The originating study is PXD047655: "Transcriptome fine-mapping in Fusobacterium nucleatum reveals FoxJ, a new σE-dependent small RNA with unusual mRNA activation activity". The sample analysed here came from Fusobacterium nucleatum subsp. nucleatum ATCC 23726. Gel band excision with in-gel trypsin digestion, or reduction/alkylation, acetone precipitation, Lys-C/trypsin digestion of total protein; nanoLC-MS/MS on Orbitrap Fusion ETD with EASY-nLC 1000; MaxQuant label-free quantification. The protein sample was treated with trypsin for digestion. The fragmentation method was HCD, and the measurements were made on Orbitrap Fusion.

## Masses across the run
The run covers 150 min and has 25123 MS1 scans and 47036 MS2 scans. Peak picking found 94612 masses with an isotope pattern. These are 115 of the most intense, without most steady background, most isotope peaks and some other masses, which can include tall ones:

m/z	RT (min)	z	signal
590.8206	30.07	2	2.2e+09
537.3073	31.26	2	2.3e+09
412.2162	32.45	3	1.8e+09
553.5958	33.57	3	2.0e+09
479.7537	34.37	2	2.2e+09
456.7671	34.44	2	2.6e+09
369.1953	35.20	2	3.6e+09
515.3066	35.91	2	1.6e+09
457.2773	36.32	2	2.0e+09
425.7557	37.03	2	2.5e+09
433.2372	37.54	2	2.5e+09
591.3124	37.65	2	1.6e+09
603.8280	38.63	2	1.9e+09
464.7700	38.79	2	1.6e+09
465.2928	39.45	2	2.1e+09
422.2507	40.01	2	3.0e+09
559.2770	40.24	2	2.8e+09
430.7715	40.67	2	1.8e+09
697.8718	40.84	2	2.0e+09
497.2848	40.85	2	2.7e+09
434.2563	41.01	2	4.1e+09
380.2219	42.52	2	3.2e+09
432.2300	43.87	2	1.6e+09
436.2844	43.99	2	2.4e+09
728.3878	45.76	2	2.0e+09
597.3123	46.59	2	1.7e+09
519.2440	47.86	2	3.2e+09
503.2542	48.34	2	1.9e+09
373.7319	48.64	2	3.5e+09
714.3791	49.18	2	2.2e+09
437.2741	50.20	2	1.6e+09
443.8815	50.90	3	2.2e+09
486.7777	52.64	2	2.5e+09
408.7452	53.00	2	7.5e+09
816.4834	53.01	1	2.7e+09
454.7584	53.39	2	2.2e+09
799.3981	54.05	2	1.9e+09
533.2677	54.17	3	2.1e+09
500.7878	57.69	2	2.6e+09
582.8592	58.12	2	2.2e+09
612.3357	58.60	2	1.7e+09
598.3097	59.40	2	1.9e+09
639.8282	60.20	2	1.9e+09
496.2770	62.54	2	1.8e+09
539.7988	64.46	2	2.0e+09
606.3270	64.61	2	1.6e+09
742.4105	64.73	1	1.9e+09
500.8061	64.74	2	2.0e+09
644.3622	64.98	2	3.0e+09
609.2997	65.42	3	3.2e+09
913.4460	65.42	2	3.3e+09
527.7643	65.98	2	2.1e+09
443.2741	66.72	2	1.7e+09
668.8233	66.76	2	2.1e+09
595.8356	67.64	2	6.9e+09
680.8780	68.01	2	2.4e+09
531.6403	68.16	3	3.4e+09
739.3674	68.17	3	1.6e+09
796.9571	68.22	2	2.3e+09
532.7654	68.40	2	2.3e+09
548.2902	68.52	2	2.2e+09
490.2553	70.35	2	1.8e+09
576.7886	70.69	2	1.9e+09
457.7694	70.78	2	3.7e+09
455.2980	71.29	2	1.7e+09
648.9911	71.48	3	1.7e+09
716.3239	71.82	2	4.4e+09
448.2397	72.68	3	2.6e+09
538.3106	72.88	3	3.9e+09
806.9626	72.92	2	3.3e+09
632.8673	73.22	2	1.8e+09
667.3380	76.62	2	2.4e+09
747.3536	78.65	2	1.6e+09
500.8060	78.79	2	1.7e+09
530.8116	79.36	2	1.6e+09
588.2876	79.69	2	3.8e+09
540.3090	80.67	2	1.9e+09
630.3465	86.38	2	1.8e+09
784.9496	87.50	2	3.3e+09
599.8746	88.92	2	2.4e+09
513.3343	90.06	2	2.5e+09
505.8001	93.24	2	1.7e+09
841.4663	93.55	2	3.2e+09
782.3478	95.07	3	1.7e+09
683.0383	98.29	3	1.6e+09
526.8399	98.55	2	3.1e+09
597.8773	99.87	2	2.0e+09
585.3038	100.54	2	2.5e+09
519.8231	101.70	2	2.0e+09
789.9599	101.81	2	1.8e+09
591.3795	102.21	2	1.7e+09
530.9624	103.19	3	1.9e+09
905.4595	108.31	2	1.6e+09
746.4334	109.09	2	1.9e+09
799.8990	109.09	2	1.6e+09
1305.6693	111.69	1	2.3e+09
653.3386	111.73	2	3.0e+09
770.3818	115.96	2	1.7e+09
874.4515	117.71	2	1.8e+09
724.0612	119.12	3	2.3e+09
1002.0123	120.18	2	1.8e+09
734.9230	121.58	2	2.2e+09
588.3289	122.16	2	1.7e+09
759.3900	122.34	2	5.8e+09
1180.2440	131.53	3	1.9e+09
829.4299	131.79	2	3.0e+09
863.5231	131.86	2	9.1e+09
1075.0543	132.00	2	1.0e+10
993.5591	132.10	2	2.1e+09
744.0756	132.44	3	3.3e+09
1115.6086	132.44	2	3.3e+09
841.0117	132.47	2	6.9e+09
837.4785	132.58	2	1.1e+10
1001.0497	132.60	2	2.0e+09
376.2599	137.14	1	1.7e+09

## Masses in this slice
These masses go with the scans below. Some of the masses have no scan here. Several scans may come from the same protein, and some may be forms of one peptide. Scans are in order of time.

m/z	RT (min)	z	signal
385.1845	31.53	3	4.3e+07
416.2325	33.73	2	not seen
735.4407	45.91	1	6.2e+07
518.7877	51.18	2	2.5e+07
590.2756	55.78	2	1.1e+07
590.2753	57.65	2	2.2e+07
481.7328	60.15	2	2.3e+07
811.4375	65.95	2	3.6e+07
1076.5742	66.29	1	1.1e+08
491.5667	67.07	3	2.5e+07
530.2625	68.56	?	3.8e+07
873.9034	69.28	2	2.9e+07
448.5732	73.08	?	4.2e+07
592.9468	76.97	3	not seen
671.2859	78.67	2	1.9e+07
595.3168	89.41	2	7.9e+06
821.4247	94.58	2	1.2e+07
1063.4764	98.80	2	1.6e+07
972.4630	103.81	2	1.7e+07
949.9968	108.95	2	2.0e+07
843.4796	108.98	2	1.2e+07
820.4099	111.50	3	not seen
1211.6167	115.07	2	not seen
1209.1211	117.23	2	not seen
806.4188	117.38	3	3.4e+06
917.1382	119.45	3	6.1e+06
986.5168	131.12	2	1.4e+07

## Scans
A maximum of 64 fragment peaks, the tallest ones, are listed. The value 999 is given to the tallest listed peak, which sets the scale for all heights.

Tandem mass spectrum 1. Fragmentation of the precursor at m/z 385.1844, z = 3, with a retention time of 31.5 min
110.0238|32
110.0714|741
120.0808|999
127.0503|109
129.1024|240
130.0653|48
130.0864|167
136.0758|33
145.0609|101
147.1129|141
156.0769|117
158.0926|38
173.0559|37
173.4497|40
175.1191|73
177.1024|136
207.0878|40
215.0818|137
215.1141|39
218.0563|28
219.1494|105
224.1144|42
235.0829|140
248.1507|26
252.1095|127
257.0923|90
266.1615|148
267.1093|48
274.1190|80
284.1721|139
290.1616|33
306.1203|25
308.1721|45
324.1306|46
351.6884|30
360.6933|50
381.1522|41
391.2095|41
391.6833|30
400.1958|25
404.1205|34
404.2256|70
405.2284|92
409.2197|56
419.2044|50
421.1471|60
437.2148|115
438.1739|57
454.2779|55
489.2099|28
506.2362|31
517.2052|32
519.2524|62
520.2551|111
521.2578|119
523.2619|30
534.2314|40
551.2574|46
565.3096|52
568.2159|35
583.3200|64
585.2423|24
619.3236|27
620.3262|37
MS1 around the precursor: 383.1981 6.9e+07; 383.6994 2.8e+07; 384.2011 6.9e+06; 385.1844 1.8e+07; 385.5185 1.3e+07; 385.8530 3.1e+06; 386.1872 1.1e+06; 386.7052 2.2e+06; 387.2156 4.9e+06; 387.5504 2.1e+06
Labelled peaks: y1 = 147.1129, y2 = 284.1721, y4 = 454.2779, y5 = 583.3200, y6 2+ = 360.6933, b2 = 173.0559, y1-H2O = 129.1024, y1-NH3 = 130.0864, y2-H2O = 266.1615, y5-H2O = 565.3096, y6-H2O 2+ = 351.6884, a2 = 145.0609, NH-CO internal = 224.1144, NH internal = 252.1095, HE internal = 267.1093, HEG-H2O internal = 306.1203, GIH internal = 308.1721, HEG internal = 324.1306, NHE internal = 381.1522, HEGI internal = 437.2148, NHEG internal = 438.1739, Imm-H = 110.0714, Imm-F = 120.0808
Candidates, best first: {"DGFNHEGIHK": 0.99}

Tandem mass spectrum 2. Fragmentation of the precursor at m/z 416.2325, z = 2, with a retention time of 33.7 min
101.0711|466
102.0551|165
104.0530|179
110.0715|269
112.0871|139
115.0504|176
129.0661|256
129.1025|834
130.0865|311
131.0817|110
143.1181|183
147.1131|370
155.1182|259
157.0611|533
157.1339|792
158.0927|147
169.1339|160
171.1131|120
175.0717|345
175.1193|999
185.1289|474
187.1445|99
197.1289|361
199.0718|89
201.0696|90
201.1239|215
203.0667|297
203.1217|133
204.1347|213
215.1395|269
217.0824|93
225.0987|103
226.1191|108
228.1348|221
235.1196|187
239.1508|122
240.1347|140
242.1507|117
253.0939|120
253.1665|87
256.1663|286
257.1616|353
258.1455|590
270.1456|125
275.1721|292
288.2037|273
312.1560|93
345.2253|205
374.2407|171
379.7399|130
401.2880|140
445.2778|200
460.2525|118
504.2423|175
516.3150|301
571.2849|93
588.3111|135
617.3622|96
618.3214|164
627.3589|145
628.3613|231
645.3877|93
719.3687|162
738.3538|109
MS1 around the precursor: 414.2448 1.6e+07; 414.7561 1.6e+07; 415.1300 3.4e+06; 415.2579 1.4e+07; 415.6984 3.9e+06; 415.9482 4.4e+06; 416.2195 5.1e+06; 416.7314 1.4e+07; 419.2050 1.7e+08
Labelled peaks: y1 = 147.1131, y2 = 275.1721, y3 = 374.2407, y4 = 445.2778, y5 = 516.3150, b2 = 203.0667, y1-H2O = 129.1025, y1-NH3 = 130.0865, y2-H2O = 257.1616, y2-NH3 = 258.1455, a2 = 175.0717, Imm-Q = 101.0711
Candidates, best first: {"SDLAAVQK": 0.99}

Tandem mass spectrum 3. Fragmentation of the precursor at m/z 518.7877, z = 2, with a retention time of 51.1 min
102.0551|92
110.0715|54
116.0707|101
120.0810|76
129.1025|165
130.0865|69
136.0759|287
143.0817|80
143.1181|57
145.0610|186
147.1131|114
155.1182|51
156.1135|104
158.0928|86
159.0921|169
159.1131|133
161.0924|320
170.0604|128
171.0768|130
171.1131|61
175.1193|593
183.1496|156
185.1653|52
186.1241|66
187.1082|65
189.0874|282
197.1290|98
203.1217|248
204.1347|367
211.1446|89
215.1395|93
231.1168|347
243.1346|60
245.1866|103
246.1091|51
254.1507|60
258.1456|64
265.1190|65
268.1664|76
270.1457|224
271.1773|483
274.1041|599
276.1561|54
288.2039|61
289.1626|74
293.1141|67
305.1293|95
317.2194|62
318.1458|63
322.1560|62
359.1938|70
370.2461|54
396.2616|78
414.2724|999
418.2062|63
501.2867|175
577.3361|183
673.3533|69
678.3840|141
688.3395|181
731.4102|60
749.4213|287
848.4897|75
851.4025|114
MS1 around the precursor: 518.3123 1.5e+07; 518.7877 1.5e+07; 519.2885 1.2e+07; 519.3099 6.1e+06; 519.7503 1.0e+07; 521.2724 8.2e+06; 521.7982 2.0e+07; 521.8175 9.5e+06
Labelled peaks: y1 = 147.1131, y2 = 204.1347, y3 = 317.2194, y4 = 414.2724, y5 = 577.3361, y6 = 678.3840, y7 = 749.4213, y8 = 848.4897, b2 = 189.0874, b4 = 359.1938, y1-H2O = 129.1025, y1-NH3 = 130.0865, y2-H2O = 186.1241, y2-NH3 = 187.1082, y4-H2O = 396.2616, y7-H2O = 731.4102, b2-H2O = 171.0768, b3-H2O = 270.1457, a2 = 161.0924, SVA internal = 258.1456, PIG internal = 268.1664, Imm-Y = 136.0759
Candidates, best first: {"TSVATYPIGK": 0.99}

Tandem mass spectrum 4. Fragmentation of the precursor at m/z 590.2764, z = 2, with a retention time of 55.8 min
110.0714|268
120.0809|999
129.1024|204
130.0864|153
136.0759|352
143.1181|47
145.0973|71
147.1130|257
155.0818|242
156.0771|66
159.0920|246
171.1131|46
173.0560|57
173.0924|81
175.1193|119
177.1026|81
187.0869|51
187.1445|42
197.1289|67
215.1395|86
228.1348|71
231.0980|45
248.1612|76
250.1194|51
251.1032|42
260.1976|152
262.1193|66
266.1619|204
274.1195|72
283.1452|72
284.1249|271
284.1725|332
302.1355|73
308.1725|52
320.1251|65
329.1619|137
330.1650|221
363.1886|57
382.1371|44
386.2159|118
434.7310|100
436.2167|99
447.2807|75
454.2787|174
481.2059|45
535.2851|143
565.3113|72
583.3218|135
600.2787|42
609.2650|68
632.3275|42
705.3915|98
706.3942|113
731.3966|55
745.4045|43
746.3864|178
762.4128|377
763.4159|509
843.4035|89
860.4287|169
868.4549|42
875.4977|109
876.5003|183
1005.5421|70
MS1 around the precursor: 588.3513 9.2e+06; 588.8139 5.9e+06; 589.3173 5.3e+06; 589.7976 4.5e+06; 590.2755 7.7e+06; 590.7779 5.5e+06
Labelled peaks: y1 = 147.1130, y2 = 284.1725, y4 = 454.2787, y5 = 583.3218, y6 = 746.3864, y7 = 860.4287, b2 = 173.0560, b3 = 320.1251, y1-H2O = 129.1024, y1-NH3 = 130.0864, y2-H2O = 266.1619, y5-H2O = 565.3113, y7-NH3 = 843.4035, GIH internal = 308.1725, Imm-H = 110.0714, Imm-F = 120.0809, Imm-Y = 136.0759
Candidates, best first: {"N[+0.9840]GFNYEGIHK": 0.98}

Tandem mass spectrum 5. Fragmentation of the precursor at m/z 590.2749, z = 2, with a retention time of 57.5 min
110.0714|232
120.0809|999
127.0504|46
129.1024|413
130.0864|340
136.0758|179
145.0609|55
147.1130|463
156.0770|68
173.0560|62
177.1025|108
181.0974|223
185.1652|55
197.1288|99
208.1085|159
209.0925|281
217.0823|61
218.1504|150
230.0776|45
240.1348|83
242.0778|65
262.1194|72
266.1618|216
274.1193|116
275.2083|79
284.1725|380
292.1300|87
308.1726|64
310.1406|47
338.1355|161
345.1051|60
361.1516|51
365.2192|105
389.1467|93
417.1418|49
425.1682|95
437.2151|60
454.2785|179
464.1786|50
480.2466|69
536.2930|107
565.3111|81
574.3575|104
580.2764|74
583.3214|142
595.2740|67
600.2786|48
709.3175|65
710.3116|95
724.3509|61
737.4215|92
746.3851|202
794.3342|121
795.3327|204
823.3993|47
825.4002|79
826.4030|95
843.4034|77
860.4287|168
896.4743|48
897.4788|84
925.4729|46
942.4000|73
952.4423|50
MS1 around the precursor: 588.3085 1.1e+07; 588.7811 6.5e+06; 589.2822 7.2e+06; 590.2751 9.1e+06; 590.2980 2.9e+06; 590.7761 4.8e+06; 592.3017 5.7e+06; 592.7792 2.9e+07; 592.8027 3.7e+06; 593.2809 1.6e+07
The same precursor as scan 4, but 2 min later. The peaks in common include that scan's b2, y1, y2, y4, y5, y6 and y7.
Labelled peaks: y1 = 147.1130, y2 = 284.1725, y4 = 454.2785, y5 = 583.3214, y6 = 746.3851, y7 = 860.4287, b2 = 173.0560, y1-H2O = 129.1024, y1-NH3 = 130.0864, y2-H2O = 266.1618, y5-H2O = 565.3111, y7-NH3 = 843.4034, b4-NH3 = 417.1418, a2 = 145.0609, a3 = 292.1300, FN internal = 262.1194, GIH internal = 308.1726, EGIH internal = 437.2151, NYEG internal = 464.1786, Imm-H = 110.0714, Imm-F = 120.0809, Imm-Y = 136.0758
Candidates, best first: {"N[+0.9840]GFNYEGIHK": 0.98}

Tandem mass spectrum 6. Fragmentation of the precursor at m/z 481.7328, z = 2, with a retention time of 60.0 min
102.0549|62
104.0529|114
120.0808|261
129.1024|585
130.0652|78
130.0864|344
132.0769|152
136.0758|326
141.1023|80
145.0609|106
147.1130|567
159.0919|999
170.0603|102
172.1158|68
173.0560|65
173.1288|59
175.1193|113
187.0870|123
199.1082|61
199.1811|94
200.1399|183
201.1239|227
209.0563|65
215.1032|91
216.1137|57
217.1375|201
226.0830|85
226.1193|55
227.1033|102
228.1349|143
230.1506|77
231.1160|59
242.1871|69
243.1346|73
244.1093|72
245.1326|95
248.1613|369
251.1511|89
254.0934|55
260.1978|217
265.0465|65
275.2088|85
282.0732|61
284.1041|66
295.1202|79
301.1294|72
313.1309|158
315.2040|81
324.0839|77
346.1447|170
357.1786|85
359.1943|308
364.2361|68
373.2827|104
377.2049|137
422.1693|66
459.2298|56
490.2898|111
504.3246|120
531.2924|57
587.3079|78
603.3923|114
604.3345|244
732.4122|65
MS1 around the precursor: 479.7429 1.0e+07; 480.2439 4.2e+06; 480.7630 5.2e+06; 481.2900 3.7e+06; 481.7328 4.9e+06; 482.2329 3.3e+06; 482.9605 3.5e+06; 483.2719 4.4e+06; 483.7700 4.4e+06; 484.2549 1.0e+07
Labelled peaks: y1 = 147.1130, y2 = 248.1613, y3 = 377.2049, y4 = 490.2898, y5 = 604.3345, b2 = 173.0560, y1-H2O = 129.1024, y1-NH3 = 130.0864, y2-H2O = 230.1506, y3-H2O = 359.1943, y5-NH3 = 587.3079, a2 = 145.0609, NIE internal = 357.1786, Imm-E = 102.0549, Imm-W = 159.0919
Candidates, best first: {"DGWNIETK": 0.99}

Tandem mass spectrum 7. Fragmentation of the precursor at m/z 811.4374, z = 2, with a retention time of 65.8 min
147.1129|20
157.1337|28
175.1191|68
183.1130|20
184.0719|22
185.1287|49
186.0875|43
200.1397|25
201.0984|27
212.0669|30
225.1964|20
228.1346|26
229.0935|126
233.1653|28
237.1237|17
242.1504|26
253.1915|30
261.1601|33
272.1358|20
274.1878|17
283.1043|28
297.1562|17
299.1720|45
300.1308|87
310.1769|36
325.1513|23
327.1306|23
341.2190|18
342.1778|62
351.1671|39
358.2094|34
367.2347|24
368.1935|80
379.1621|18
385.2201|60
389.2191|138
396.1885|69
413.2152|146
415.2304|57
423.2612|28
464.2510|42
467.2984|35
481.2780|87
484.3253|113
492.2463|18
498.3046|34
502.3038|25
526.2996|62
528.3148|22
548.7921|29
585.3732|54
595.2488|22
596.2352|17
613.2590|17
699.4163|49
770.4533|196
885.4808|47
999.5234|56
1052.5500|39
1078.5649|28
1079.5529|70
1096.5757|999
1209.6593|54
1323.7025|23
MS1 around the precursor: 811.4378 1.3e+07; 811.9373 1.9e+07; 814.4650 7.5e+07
Labelled peaks: y1 = 175.1191, y2 = 274.1878, y4 = 484.3253, y5 = 585.3732, y6 = 699.4163, y7 = 770.4533, y8 = 885.4808, y9 = 999.5234, y10 = 1096.5757, y10 2+ = 548.7921, y11 = 1209.6593, y12 = 1323.7025, b2 = 185.1287, b3 = 299.1720, b4 = 413.2152, b5 = 526.2996, y4-NH3 = 467.2984, y10-H2O = 1078.5649, y10-NH3 = 1079.5529, b4-NH3 = 396.1885, a2 = 157.1337, a4 = 385.2201, a5 = 498.3046, AN internal = 186.0875, NL-CO internal = 200.1397, NN-CO internal = 201.0984, NL internal = 228.1346, NN internal = 229.0935, ANN internal = 300.1308, PND internal = 327.1306, NNL internal = 342.1778, PNDANT internal = 613.2590
Candidates, best first: {"IANNLPNDANTPLVR": 0.99}

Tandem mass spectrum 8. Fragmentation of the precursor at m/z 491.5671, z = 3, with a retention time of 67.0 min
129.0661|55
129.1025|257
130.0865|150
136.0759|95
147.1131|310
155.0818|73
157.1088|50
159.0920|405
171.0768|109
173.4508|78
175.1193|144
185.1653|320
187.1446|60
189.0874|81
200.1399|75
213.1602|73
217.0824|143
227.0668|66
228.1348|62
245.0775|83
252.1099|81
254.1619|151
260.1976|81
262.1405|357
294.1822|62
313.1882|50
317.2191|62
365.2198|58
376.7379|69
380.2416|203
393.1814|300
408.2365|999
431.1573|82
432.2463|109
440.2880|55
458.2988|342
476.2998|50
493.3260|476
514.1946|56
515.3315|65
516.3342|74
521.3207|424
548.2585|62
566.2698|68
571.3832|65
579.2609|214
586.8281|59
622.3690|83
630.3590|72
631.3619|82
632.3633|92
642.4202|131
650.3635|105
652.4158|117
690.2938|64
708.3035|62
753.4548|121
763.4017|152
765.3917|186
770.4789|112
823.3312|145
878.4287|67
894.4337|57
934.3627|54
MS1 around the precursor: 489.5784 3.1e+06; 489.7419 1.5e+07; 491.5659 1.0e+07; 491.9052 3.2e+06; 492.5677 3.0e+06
Labelled peaks: y1 = 147.1131, y2 = 262.1405, y3 = 393.1814, y4 = 579.2609, y5 = 708.3035, y6 = 823.3312, b2 = 254.1619, b4 = 408.2365, b5 = 521.3207, b6 = 650.3635, b7 = 765.3917, b8 = 894.4337, y1-H2O = 129.1025, y1-NH3 = 130.0865, y5-H2O = 690.2938, y7-H2O = 934.3627, a4 = 380.2416, a5 = 493.3260, a6 = 622.3690, PG internal = 155.0818, ED-CO internal = 217.0824, ED-H2O internal = 227.0668, ED internal = 245.0775, PPGL internal = 365.2198, DEW internal = 431.1573, Imm-W = 159.0920
Candidates, best first: {"RPPGLEDEWMDK": 0.99}

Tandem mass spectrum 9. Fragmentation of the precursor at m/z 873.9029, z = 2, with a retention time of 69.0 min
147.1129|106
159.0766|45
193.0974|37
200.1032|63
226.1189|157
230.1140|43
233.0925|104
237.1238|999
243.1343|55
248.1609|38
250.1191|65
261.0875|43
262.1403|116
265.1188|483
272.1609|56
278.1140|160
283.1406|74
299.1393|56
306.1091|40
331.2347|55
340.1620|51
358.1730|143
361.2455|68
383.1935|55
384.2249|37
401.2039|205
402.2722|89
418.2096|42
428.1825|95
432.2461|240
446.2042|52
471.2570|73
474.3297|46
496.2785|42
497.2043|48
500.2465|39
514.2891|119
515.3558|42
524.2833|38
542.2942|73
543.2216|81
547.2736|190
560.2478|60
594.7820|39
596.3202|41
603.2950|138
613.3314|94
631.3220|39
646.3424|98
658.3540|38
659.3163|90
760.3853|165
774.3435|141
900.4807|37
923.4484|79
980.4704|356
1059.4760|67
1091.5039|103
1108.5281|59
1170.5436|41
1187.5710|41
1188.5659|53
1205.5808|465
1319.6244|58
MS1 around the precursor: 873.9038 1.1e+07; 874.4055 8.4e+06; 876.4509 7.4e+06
Labelled peaks: y1 = 147.1129, y2 = 262.1403, y4 = 432.2461, y5 = 547.2736, y6 = 646.3424, y7 = 760.3853, y8 = 923.4484, y9 = 980.4704, y10 = 1108.5281, y11 = 1205.5808, y11 2+ = 603.2950, y12 = 1319.6244, b2 = 265.1188, b3 = 428.1825, y10-NH3 = 1091.5039, y11-H2O = 1187.5710, y11-NH3 = 1188.5659, y11-NH3 2+ = 594.7820, a2 = 237.1238, PQ internal = 226.1189, YN-CO internal = 250.1191, YN internal = 278.1140, PQG internal = 283.1406, NPQ internal = 340.1620, PQGY internal = 446.2042, PQGYN internal = 560.2478, PQGYNV internal = 659.3163
Candidates, best first: {"TYYNPQGYNVDGLDK": 0.99}

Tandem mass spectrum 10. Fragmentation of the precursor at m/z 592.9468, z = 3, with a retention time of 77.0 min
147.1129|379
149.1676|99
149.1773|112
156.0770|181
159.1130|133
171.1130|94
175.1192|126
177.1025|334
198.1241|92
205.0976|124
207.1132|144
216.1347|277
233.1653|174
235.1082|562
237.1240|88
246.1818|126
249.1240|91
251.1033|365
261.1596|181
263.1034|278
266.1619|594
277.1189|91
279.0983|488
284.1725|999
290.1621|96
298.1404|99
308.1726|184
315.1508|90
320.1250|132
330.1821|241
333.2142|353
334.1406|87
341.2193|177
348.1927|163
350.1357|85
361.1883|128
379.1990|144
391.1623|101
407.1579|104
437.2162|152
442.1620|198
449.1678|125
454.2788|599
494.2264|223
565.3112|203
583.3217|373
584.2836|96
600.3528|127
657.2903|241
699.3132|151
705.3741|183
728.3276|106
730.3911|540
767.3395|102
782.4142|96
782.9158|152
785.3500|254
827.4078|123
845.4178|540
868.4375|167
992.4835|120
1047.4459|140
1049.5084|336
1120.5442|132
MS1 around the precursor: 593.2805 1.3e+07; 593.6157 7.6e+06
Labelled peaks: y1 = 147.1129, y2 = 284.1725, y4 = 454.2788, y5 = 583.3217, y6 = 730.3911, y7 = 845.4178, y8 = 992.4835, y9 = 1049.5084, y10 = 1120.5442, b2 = 216.1347, b3 = 379.1990, b4 = 494.2264, b5 = 657.2903, b6 = 728.3276, b7 = 785.3500, b9 = 1047.4459, y2-H2O = 266.1619, y5-H2O = 565.3112, y7-H2O = 827.4078, b2-H2O = 198.1241, b3-H2O = 361.1883, b7-H2O = 767.3395, GI internal = 171.1130, GF-CO internal = 177.1025, GF internal = 205.0976, YA-CO internal = 207.1132, YA internal = 235.1082, FE-CO internal = 249.1240, YD-CO internal = 251.1033, FD internal = 263.1034, FE internal = 277.1189, YD internal = 279.0983, GIH internal = 308.1726, GFD internal = 320.1250, FEG internal = 334.1406, DYA internal = 350.1357, AGFD internal = 391.1623, DYAG internal = 407.1579, EGIH internal = 437.2162, YDY internal = 442.1620, DFEG internal = 449.1678
Candidates, best first: {"SKYDYAGFDFEGIHK": 0.99}

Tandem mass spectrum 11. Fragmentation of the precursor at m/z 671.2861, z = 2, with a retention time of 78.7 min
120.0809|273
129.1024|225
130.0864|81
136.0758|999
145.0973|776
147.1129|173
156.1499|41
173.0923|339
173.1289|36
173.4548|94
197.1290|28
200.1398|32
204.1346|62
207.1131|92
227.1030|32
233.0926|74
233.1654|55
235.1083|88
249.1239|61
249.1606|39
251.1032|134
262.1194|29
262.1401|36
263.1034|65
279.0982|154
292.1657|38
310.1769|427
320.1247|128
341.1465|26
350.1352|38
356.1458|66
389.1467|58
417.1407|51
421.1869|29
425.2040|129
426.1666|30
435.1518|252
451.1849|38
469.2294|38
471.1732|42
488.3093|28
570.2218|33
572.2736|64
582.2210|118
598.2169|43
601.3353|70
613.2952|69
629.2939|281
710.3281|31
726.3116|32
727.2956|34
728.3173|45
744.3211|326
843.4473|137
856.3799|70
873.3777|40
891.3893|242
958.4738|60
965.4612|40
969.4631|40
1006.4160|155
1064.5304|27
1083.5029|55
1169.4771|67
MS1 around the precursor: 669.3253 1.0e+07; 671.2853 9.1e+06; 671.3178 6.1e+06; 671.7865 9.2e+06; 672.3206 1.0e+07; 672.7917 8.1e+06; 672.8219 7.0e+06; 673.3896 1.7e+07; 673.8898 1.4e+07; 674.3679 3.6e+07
Labelled peaks: y1 = 147.1129, y2 = 310.1769, y3 = 425.2040, y4 = 572.2736, y5 = 629.2939, y6 = 744.3211, y7 = 891.3893, y8 = 1006.4160, y9 = 1169.4771, b2 = 173.0923, b4 = 451.1849, y1-H2O = 129.1024, y1-NH3 = 130.0864, y2-H2O = 292.1657, y6-H2O = 726.3116, y6-NH3 = 727.2956, y7-H2O = 873.3777, a2 = 145.0973, AY-CO internal = 207.1131, AY internal = 235.1083, YD-CO internal = 251.1032, DF internal = 263.1034, YD internal = 279.0982, FN[+0.9840]G internal = 320.1247, AYD internal = 350.1352, YDF internal = 426.1666, DFN[+0.9840]G internal = 435.1518, Imm-F = 120.0809, Imm-Y = 136.0758
Candidates, best first: {"TAYDFN[+0.9840]GFDYK": 0.99}

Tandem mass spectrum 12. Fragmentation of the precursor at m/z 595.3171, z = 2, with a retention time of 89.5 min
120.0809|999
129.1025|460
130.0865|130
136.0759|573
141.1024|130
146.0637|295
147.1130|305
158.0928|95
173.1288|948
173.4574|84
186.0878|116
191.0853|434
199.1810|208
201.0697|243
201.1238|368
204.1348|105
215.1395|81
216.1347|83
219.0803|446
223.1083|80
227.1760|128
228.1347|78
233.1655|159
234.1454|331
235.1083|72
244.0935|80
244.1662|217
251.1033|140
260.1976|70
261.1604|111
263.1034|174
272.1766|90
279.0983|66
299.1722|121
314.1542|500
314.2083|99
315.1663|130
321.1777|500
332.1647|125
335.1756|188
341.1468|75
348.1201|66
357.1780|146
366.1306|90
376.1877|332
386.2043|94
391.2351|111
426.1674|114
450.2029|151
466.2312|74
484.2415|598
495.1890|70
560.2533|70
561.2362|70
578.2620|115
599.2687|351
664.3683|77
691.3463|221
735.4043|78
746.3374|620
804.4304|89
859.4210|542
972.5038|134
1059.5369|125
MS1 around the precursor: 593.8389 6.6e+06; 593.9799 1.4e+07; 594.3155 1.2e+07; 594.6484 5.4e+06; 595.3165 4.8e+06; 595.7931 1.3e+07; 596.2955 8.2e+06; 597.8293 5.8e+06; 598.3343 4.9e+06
Labelled peaks: y1 = 147.1130, y2 = 204.1348, y3 = 335.1756, y4 = 450.2029, y5 = 578.2620, y6 = 691.3463, y7 = 804.4304, b2 = 201.1238, b3 = 315.1663, b4 = 386.2043, y1-H2O = 129.1025, y1-NH3 = 130.0865, y5-H2O = 560.2533, y5-NH3 = 561.2362, a2 = 173.1288, LNA internal = 299.1722, IQD internal = 357.1780
Candidates, best first: {"SLNAIIQDMGK": 0.99}
Probable co-eluting peptide: MSILFDYSSK (2+), giving b2 = 219.0803, y2 = 234.1454, y3 = 321.1777, b3 = 332.1647, y4 = 484.2415, y5 = 599.2687, y6 = 746.3374, y7 = 859.4210, y8 = 972.5038, y9 = 1059.5369

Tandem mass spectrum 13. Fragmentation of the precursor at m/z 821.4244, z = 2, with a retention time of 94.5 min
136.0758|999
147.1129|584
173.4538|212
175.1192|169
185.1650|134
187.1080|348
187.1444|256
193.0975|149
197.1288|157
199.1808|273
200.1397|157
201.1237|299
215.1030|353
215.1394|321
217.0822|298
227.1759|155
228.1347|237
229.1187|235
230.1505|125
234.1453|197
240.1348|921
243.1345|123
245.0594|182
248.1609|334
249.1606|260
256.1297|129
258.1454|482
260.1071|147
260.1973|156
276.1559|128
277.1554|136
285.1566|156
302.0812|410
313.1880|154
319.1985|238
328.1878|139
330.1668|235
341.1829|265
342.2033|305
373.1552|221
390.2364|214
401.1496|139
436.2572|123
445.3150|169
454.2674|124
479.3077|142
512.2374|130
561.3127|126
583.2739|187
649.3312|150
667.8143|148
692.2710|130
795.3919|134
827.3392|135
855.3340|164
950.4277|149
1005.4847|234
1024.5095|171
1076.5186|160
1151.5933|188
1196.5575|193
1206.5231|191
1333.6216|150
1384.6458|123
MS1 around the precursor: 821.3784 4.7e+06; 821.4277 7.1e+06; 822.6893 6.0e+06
Labelled peaks: y1 = 147.1129, y2 = 276.1559, y6 = 795.3919, y9 = 1151.5933, b2 = 215.1030, b3 = 328.1878, y2-H2O = 258.1454, a2 = 187.1080, Imm-Y = 136.0758
Candidates, best first: {"DVIYDKIENYIEK": 0.99}

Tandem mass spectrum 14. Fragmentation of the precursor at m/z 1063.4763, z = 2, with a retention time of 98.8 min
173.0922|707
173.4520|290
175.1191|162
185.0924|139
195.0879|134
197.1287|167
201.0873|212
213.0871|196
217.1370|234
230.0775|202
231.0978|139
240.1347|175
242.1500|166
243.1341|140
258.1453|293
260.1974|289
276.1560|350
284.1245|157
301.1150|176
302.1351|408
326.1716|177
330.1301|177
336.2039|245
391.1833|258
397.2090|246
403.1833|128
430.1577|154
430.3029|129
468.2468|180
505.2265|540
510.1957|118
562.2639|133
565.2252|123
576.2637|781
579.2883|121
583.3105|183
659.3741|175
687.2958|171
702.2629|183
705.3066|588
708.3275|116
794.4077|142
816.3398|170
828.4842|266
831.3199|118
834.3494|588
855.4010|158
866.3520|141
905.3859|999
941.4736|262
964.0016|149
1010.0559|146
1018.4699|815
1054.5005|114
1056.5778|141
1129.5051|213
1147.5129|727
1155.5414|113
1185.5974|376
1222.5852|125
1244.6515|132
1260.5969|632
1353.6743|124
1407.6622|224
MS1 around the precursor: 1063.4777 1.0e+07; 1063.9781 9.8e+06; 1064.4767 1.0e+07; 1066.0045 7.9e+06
Labelled peaks: y2 = 276.1560, y3 = 391.1833, y4 = 505.2265, y5 = 576.2637, y6 = 705.3066, y7 = 834.3494, y8 = 905.3859, y9 = 1018.4699, y10 = 1147.5129, y11 = 1260.5969, y12 = 1407.6622, b2 = 173.0922, b3 = 302.1351, b4 = 403.1833, b8 = 866.3520, y2-H2O = 258.1453, y6-H2O = 687.2958, y7-H2O = 816.3398, y10-H2O = 1129.5051, b3-H2O = 284.1245, b7-NH3 = 702.2629, AE internal = 201.0873, ET-H2O internal = 213.0871, DN internal = 230.0775, ET internal = 231.0978, LE internal = 243.1341, AND internal = 301.1150, AEE internal = 330.1301, EAND internal = 430.1577
Candidates, best first: {"TAETSDNFLELAEEANDEK": 0.99}

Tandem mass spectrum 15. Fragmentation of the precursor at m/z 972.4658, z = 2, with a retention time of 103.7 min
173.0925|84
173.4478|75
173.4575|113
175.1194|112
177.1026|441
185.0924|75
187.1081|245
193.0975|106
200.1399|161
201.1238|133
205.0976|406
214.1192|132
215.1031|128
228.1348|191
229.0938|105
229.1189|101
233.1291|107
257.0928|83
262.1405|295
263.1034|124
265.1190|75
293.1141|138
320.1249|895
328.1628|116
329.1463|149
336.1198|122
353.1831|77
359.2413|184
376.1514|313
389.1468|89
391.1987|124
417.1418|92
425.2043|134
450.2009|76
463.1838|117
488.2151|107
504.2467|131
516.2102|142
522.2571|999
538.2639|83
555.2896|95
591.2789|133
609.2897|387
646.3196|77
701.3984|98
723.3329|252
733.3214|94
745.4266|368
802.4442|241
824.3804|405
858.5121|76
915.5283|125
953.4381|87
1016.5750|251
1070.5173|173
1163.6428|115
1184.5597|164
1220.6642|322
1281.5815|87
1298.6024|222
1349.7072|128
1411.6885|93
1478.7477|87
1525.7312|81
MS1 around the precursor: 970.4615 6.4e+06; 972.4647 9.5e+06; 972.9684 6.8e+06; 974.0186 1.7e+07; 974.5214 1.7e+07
Labelled peaks: y2 = 262.1405, y3 = 425.2043, y4 = 522.2571, y5 = 609.2897, y6 = 723.3329, y7 = 824.3804, y9 = 1070.5173, y10 = 1184.5597, y11 = 1298.6024, y12 = 1411.6885, y13 = 1525.7312, b2 = 205.0976, b3 = 320.1249, b6 = 646.3196, y4-H2O = 504.2467, y5-H2O = 591.2789, y8-H2O = 953.4381, y11-NH3 = 1281.5815, b5-NH3 = 516.2102, a2 = 177.1026, SP internal = 185.0924, DV-CO internal = 187.1081, NL-CO internal = 200.1399, VN internal = 214.1192, DV internal = 215.1031, NL internal = 228.1348, NN internal = 229.0938, FD internal = 263.1034, NNV internal = 328.1628, DVN internal = 329.1463, PYD internal = 376.1514, FTNS internal = 450.2009, SPYD internal = 463.1838
Candidates, best first: {"GFDVNLNNVFTNSPYDK": 0.99}

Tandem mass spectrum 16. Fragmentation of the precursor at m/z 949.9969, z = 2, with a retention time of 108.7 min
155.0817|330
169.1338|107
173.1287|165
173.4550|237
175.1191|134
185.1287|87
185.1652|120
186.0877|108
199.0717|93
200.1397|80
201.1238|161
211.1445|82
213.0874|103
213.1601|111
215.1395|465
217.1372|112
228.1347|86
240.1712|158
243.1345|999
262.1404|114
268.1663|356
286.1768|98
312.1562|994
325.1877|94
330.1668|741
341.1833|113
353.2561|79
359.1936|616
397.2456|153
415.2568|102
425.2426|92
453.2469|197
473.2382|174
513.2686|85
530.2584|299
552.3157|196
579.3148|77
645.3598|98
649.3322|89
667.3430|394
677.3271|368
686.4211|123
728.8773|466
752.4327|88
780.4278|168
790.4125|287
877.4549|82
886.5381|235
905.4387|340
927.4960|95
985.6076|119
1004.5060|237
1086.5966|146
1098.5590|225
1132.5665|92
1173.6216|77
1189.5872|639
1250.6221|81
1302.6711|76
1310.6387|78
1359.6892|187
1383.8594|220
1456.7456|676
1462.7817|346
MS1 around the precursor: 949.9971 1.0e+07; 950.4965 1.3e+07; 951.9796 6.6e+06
Labelled peaks: y2 = 262.1404, y3 = 359.1936, y4 = 473.2382, y5 = 530.2584, y6 = 677.3271, y7 = 790.4125, y8 = 905.4387, y9 = 1004.5060, y10 = 1132.5665, y11 = 1189.5872, y12 = 1302.6711, y13 = 1359.6892, y14 = 1456.7456, y14 2+ = 728.8773, b2 = 243.1345, b3 = 330.1668, y3-H2O = 341.1833, b3-H2O = 312.1562, b4-H2O = 425.2426, b6-H2O = 579.3148, a2 = 215.1395, PG internal = 155.0817, SL-CO internal = 173.1287, GQ internal = 186.0877, QV-CO internal = 200.1397, SL internal = 201.1238, LP internal = 211.1445, PD internal = 213.0874, QV internal = 228.1347, LPG internal = 268.1663, PGIG internal = 325.1877, PGIGQ internal = 453.2469, PGIGQV internal = 552.3157
Candidates, best first: {"LESLPGIGQVDIFGNPDK": 0.99}

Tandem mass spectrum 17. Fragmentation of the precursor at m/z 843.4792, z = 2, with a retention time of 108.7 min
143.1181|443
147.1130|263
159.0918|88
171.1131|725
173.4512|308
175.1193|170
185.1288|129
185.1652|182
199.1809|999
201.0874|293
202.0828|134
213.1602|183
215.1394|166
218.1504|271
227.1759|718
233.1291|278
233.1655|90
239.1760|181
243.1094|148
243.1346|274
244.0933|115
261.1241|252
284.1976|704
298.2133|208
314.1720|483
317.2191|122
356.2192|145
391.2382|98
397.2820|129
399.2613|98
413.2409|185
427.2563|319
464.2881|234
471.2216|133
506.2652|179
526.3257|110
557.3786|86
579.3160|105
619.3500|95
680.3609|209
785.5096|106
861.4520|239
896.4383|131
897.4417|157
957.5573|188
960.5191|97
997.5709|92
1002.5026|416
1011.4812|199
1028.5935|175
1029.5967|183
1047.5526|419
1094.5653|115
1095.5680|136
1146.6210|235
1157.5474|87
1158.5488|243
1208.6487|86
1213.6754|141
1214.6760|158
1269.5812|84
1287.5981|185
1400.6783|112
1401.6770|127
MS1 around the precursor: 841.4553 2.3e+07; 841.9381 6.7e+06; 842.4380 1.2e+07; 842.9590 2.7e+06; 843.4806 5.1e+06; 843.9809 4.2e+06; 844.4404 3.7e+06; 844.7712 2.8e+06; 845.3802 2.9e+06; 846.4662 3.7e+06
Labelled peaks: y1 = 147.1130, y3 = 391.2382, y4 = 506.2652, y5 = 619.3500, y7 = 861.4520, y8 = 960.5191, y9 = 1047.5526, y10 = 1146.6210, b2 = 227.1759, b3 = 298.2133, b4 = 427.2563, a2 = 199.1809, a4 = 399.2613, IAE internal = 314.1720, AELV internal = 413.2409, NQID internal = 471.2216
Candidates, best first: {"LIAELVSVNQIDMLK": 0.99}

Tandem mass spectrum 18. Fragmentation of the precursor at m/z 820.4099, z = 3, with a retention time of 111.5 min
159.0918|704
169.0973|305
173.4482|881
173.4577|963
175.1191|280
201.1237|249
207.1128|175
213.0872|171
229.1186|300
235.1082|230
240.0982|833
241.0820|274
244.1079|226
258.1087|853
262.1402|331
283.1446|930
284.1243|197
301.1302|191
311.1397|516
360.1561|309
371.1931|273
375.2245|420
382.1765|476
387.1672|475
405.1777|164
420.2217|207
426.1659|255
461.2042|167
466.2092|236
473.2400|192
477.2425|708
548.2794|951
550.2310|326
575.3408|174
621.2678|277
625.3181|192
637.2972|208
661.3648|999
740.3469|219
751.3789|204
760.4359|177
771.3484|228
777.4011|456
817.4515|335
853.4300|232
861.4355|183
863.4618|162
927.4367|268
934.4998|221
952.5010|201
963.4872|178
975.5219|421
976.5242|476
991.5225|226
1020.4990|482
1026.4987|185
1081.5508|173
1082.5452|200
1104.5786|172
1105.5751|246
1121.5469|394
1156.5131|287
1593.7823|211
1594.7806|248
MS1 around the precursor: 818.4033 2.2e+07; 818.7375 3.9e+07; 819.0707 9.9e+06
Labelled peaks: y2 = 262.1402, y3 = 375.2245, y5 = 575.3408, y7 = 777.4011, y9 = 1020.4990, y10 = 1121.5469, y14 = 1593.7823, y15 2+ = 861.4355, b2 = 258.1087, b3 = 405.1777, b8 = 963.4872, b2-H2O = 240.0982, b2-NH3 = 241.0820, b3-H2O = 387.1672, b4-H2O = 550.2310, b5-H2O = 621.2678, PDF internal = 360.1561, FYA internal = 382.1765, PDFL internal = 473.2400, Imm-W = 159.0918, y14 isotope = 1594.7806
Candidates, best first: {"EQFYAVKPDFLTGWDSTVLDK": 0.99}

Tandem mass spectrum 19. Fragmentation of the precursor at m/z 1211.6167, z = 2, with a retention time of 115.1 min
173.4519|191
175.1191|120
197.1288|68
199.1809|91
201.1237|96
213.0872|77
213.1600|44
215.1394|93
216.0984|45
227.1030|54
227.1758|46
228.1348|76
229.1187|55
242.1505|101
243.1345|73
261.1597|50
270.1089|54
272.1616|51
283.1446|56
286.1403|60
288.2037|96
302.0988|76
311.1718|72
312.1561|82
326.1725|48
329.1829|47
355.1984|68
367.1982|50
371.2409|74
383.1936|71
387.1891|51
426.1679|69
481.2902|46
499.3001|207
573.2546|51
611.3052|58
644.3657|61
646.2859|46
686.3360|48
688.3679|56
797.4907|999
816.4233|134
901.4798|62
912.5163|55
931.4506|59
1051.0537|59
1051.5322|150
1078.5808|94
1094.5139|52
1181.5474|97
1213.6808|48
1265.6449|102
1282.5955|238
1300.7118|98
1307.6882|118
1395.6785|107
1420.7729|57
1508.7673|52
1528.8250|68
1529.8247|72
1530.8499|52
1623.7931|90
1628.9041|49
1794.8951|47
Labelled peaks: y1 = 175.1191, y2 = 288.2037, y7 = 797.4907, y8 = 912.5163, y11 = 1213.6808, y12 = 1300.7118, y14 = 1528.8250, b2 = 242.1505, b3 = 329.1829, b3-H2O = 311.1718, b3-NH3 = 312.1561, b6-H2O = 646.2859, DPG internal = 270.1089, LDP internal = 326.1725, LDPG internal = 383.1936, y14 isotope = 1529.8247
Candidates, best first: {"LQSYN[+0.9840]GMVDISSTLDPGIIELR": 0.70, "LQSYNGMVDISSTLDPGIIELR with an M+1 precursor": 0.15}
The extra dalton could be deamidation or an isotope peak.

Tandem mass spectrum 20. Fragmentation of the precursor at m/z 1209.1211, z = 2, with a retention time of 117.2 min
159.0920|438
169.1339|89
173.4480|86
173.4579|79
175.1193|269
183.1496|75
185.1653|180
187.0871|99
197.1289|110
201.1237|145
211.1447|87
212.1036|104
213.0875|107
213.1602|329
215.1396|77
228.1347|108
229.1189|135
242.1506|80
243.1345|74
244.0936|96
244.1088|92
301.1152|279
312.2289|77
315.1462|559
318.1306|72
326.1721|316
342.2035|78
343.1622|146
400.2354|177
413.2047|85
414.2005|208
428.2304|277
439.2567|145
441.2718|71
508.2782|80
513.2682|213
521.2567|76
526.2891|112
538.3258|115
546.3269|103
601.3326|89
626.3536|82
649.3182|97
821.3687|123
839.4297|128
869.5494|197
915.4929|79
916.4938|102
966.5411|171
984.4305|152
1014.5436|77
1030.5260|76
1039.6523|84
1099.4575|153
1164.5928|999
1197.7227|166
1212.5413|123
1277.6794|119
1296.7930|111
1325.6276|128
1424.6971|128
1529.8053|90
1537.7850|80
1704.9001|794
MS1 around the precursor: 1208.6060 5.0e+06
Labelled peaks: y5 = 521.2567, y6 = 649.3182, y8 = 821.3687, y9 = 984.4305, y10 = 1099.4575, y11 = 1212.5413, y12 = 1325.6276, y13 = 1424.6971, y14 = 1537.7850, b2 = 213.1602, b3 = 312.2289, b4 = 441.2718, a2 = 185.1653
Candidates, best first: {"VLVENPDIIVIIDYGDQSAESK": 0.90}

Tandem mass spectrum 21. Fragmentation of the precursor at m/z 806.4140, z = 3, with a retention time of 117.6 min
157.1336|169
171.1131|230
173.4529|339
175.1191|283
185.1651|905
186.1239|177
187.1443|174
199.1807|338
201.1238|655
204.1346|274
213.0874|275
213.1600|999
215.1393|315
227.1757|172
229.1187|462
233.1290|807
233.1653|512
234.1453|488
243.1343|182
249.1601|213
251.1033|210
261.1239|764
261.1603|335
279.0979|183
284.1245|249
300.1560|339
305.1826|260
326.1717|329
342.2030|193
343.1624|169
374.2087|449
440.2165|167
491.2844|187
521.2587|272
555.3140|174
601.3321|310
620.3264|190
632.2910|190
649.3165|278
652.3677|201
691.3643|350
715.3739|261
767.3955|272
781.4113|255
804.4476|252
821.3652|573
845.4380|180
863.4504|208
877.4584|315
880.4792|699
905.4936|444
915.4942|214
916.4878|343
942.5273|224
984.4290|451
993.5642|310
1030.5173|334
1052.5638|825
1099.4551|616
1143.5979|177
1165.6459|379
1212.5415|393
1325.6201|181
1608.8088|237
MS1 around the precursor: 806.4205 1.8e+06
The same neutral mass as scan 20, at another charge and at about the same time. The peaks in common include that scan's b2, y5, y6, y8, y9, y10, y11 and y12.
Labelled peaks: y2 = 234.1453, y5 = 521.2587, y6 = 649.3165, y8 = 821.3652, y9 = 984.4290, y10 = 1099.4551, y11 = 1212.5415, y12 = 1325.6201, b2 = 213.1600, b5 = 555.3140, b6 = 652.3677, b7 = 767.3955, b8 = 880.4792, b9 = 993.5642, y6-NH3 = 632.2910, b8-NH3 = 863.4504, a2 = 185.1651, PDI internal = 326.1717, LVE internal = 342.2030, VEN internal = 343.1624, VENP internal = 440.2165
Candidates, best first: {"VLVENPDIIVIIDYGDQSAESK": 0.90}

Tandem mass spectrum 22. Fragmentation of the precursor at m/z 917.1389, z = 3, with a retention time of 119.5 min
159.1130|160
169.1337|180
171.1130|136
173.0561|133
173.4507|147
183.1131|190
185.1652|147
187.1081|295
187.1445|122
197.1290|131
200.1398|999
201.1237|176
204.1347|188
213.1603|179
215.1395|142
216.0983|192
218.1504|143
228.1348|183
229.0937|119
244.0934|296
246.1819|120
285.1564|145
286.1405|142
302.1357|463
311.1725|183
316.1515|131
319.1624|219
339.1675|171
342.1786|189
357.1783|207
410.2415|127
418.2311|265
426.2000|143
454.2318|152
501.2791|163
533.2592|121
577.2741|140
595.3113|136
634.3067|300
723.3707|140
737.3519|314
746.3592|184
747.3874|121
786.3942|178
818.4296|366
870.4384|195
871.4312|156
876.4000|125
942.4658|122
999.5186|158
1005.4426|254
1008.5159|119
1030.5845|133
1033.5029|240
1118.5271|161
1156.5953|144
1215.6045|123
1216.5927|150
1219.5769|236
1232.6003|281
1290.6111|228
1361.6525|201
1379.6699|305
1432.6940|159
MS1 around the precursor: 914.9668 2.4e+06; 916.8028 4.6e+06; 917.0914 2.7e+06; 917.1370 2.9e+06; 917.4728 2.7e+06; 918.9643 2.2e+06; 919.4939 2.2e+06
Labelled peaks: none made
Candidates, best first: none found

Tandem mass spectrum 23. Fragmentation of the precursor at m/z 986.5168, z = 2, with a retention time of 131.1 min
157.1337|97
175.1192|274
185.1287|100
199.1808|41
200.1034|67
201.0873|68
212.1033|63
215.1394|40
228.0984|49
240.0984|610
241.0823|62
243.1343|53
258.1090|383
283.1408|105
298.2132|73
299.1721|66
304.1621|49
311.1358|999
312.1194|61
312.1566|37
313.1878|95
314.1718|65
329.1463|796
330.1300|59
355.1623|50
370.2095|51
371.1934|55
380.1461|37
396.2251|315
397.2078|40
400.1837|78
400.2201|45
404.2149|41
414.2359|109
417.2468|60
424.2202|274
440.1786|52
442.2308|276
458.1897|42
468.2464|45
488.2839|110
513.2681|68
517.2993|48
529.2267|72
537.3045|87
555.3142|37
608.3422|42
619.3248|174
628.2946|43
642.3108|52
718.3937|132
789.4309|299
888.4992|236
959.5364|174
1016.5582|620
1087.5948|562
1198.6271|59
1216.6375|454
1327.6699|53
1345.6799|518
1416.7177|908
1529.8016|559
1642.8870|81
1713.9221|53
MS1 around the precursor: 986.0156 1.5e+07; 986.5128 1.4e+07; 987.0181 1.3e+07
Labelled peaks: none made
Candidates, best first: no confident match
Several fragments fit a peptide of similar m/z: EQAIIAEEAGAVAVMALER (2+), giving y1 = 175.1192, b2 = 258.1090, y2 = 304.1621, b3 = 329.1463, y3 = 417.2468, b4 = 442.2308, y4 = 488.2839, b5 = 555.3142, y5 = 619.3248, y6 = 718.3937, y7 = 789.4309, y8 = 888.4992, y9 = 959.5364, y10 = 1016.5582, y11 = 1087.5948, y12 = 1216.6375, y13 = 1345.6799, y14 = 1416.7177, y15 = 1529.8016, y16 = 1642.8870, y17 = 1713.9221

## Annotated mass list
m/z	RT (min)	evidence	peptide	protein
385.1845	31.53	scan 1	DGFNHEGIHK	Uncharacterized protein (D5RBW6)
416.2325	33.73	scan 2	SDLAAVQK	hmuT2
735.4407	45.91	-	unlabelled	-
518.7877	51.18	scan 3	TSVATYPIGK	RND transporter, HAE1/HME family, permease protein (D5REV7)
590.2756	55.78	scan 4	N[+0.9840]GFNYEGIHK	Uncharacterized protein (D5RBW6)
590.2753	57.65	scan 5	N[+0.9840]GFNYEGIHK	Uncharacterized protein (D5RBW6)
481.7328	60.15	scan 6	DGWNIETK	Uncharacterized protein (D5RBW6)
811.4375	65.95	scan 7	IANNLPNDANTPLVR	RND transporter, HAE1/HME family, permease protein (D5REV7)
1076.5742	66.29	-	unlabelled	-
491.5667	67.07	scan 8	RPPGLEDEWMDK	Uncharacterized protein (D5RBW6)
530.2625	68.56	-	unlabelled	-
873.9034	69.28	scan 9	TYYNPQGYNVDGLDK	Uncharacterized protein (D5RBW6)
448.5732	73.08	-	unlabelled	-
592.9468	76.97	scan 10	SKYDYAGFDFEGIHK	Uncharacterized protein (D5RBW6)
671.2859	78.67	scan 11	TAYDFN[+0.9840]GFDYK	Uncharacterized protein (D5RBW6)
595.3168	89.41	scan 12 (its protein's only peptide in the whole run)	SLNAIIQDMGK	Site-specific recombinase, phage integrase family (D5RDN2) (rests on one peptide)
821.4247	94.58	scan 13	DVIYDKIENYIEK	Tetratricopeptide repeat protein (D5RAZ4)
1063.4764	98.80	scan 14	TAETSDNFLELAEEANDEK	Tetratricopeptide repeat protein (D5RAZ4)
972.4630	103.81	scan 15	GFDVNLNNVFTNSPYDK	Uncharacterized protein (D5RBW6)
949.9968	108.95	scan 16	LESLPGIGQVDIFGNPDK	RND transporter, HAE1/HME family, permease protein (D5REV7)
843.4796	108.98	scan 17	LIAELVSVNQIDMLK	Tetratricopeptide repeat protein (D5RAZ4)
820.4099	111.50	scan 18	EQFYAVKPDFLTGWDSTVLDK	hmuT2
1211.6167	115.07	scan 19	LQSYN[+0.9840]GMVDISSTLDPGIIELR (uncertain)	RND transporter, HAE1/HME family, permease protein (D5REV7)
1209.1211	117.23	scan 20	VLVENPDIIVIIDYGDQSAESK	hmuT2
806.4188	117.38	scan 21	VLVENPDIIVIIDYGDQSAESK	hmuT2
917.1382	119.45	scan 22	unlabelled	-
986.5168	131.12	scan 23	unlabelled	-

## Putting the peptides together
- Scans 1, 4, 5, 6, 8, 9, 10, 11 and 15: 8 peptides of Uncharacterized protein (HMPREF0397_0701, D5RBW6). These scans cover residues 554-564, 595-604, 646-668, 678-704, 726-740 and 748-759 of its 772 residues.
- Scans 2, 18, 20 and 21: 3 peptides of Periplasmic binding protein (hmuT2, D5REC5). These scans cover residues 75-95, 150-157 and 213-234 of its 286 residues.
- Scans 3, 7, 16 and 19: 4 peptides of RND transporter, HAE1/HME family, permease protein (HMPREF0397_1742, D5REV7). These scans cover residues 115-129, 164-181, 208-217 and 671-692 of its 1020 residues.
- Scans 13, 14 and 17: 3 peptides of Tetratricopeptide repeat protein (HMPREF0397_0379, D5RAZ4). These scans cover residues 53-71, 93-107 and 250-262 of its 303 residues.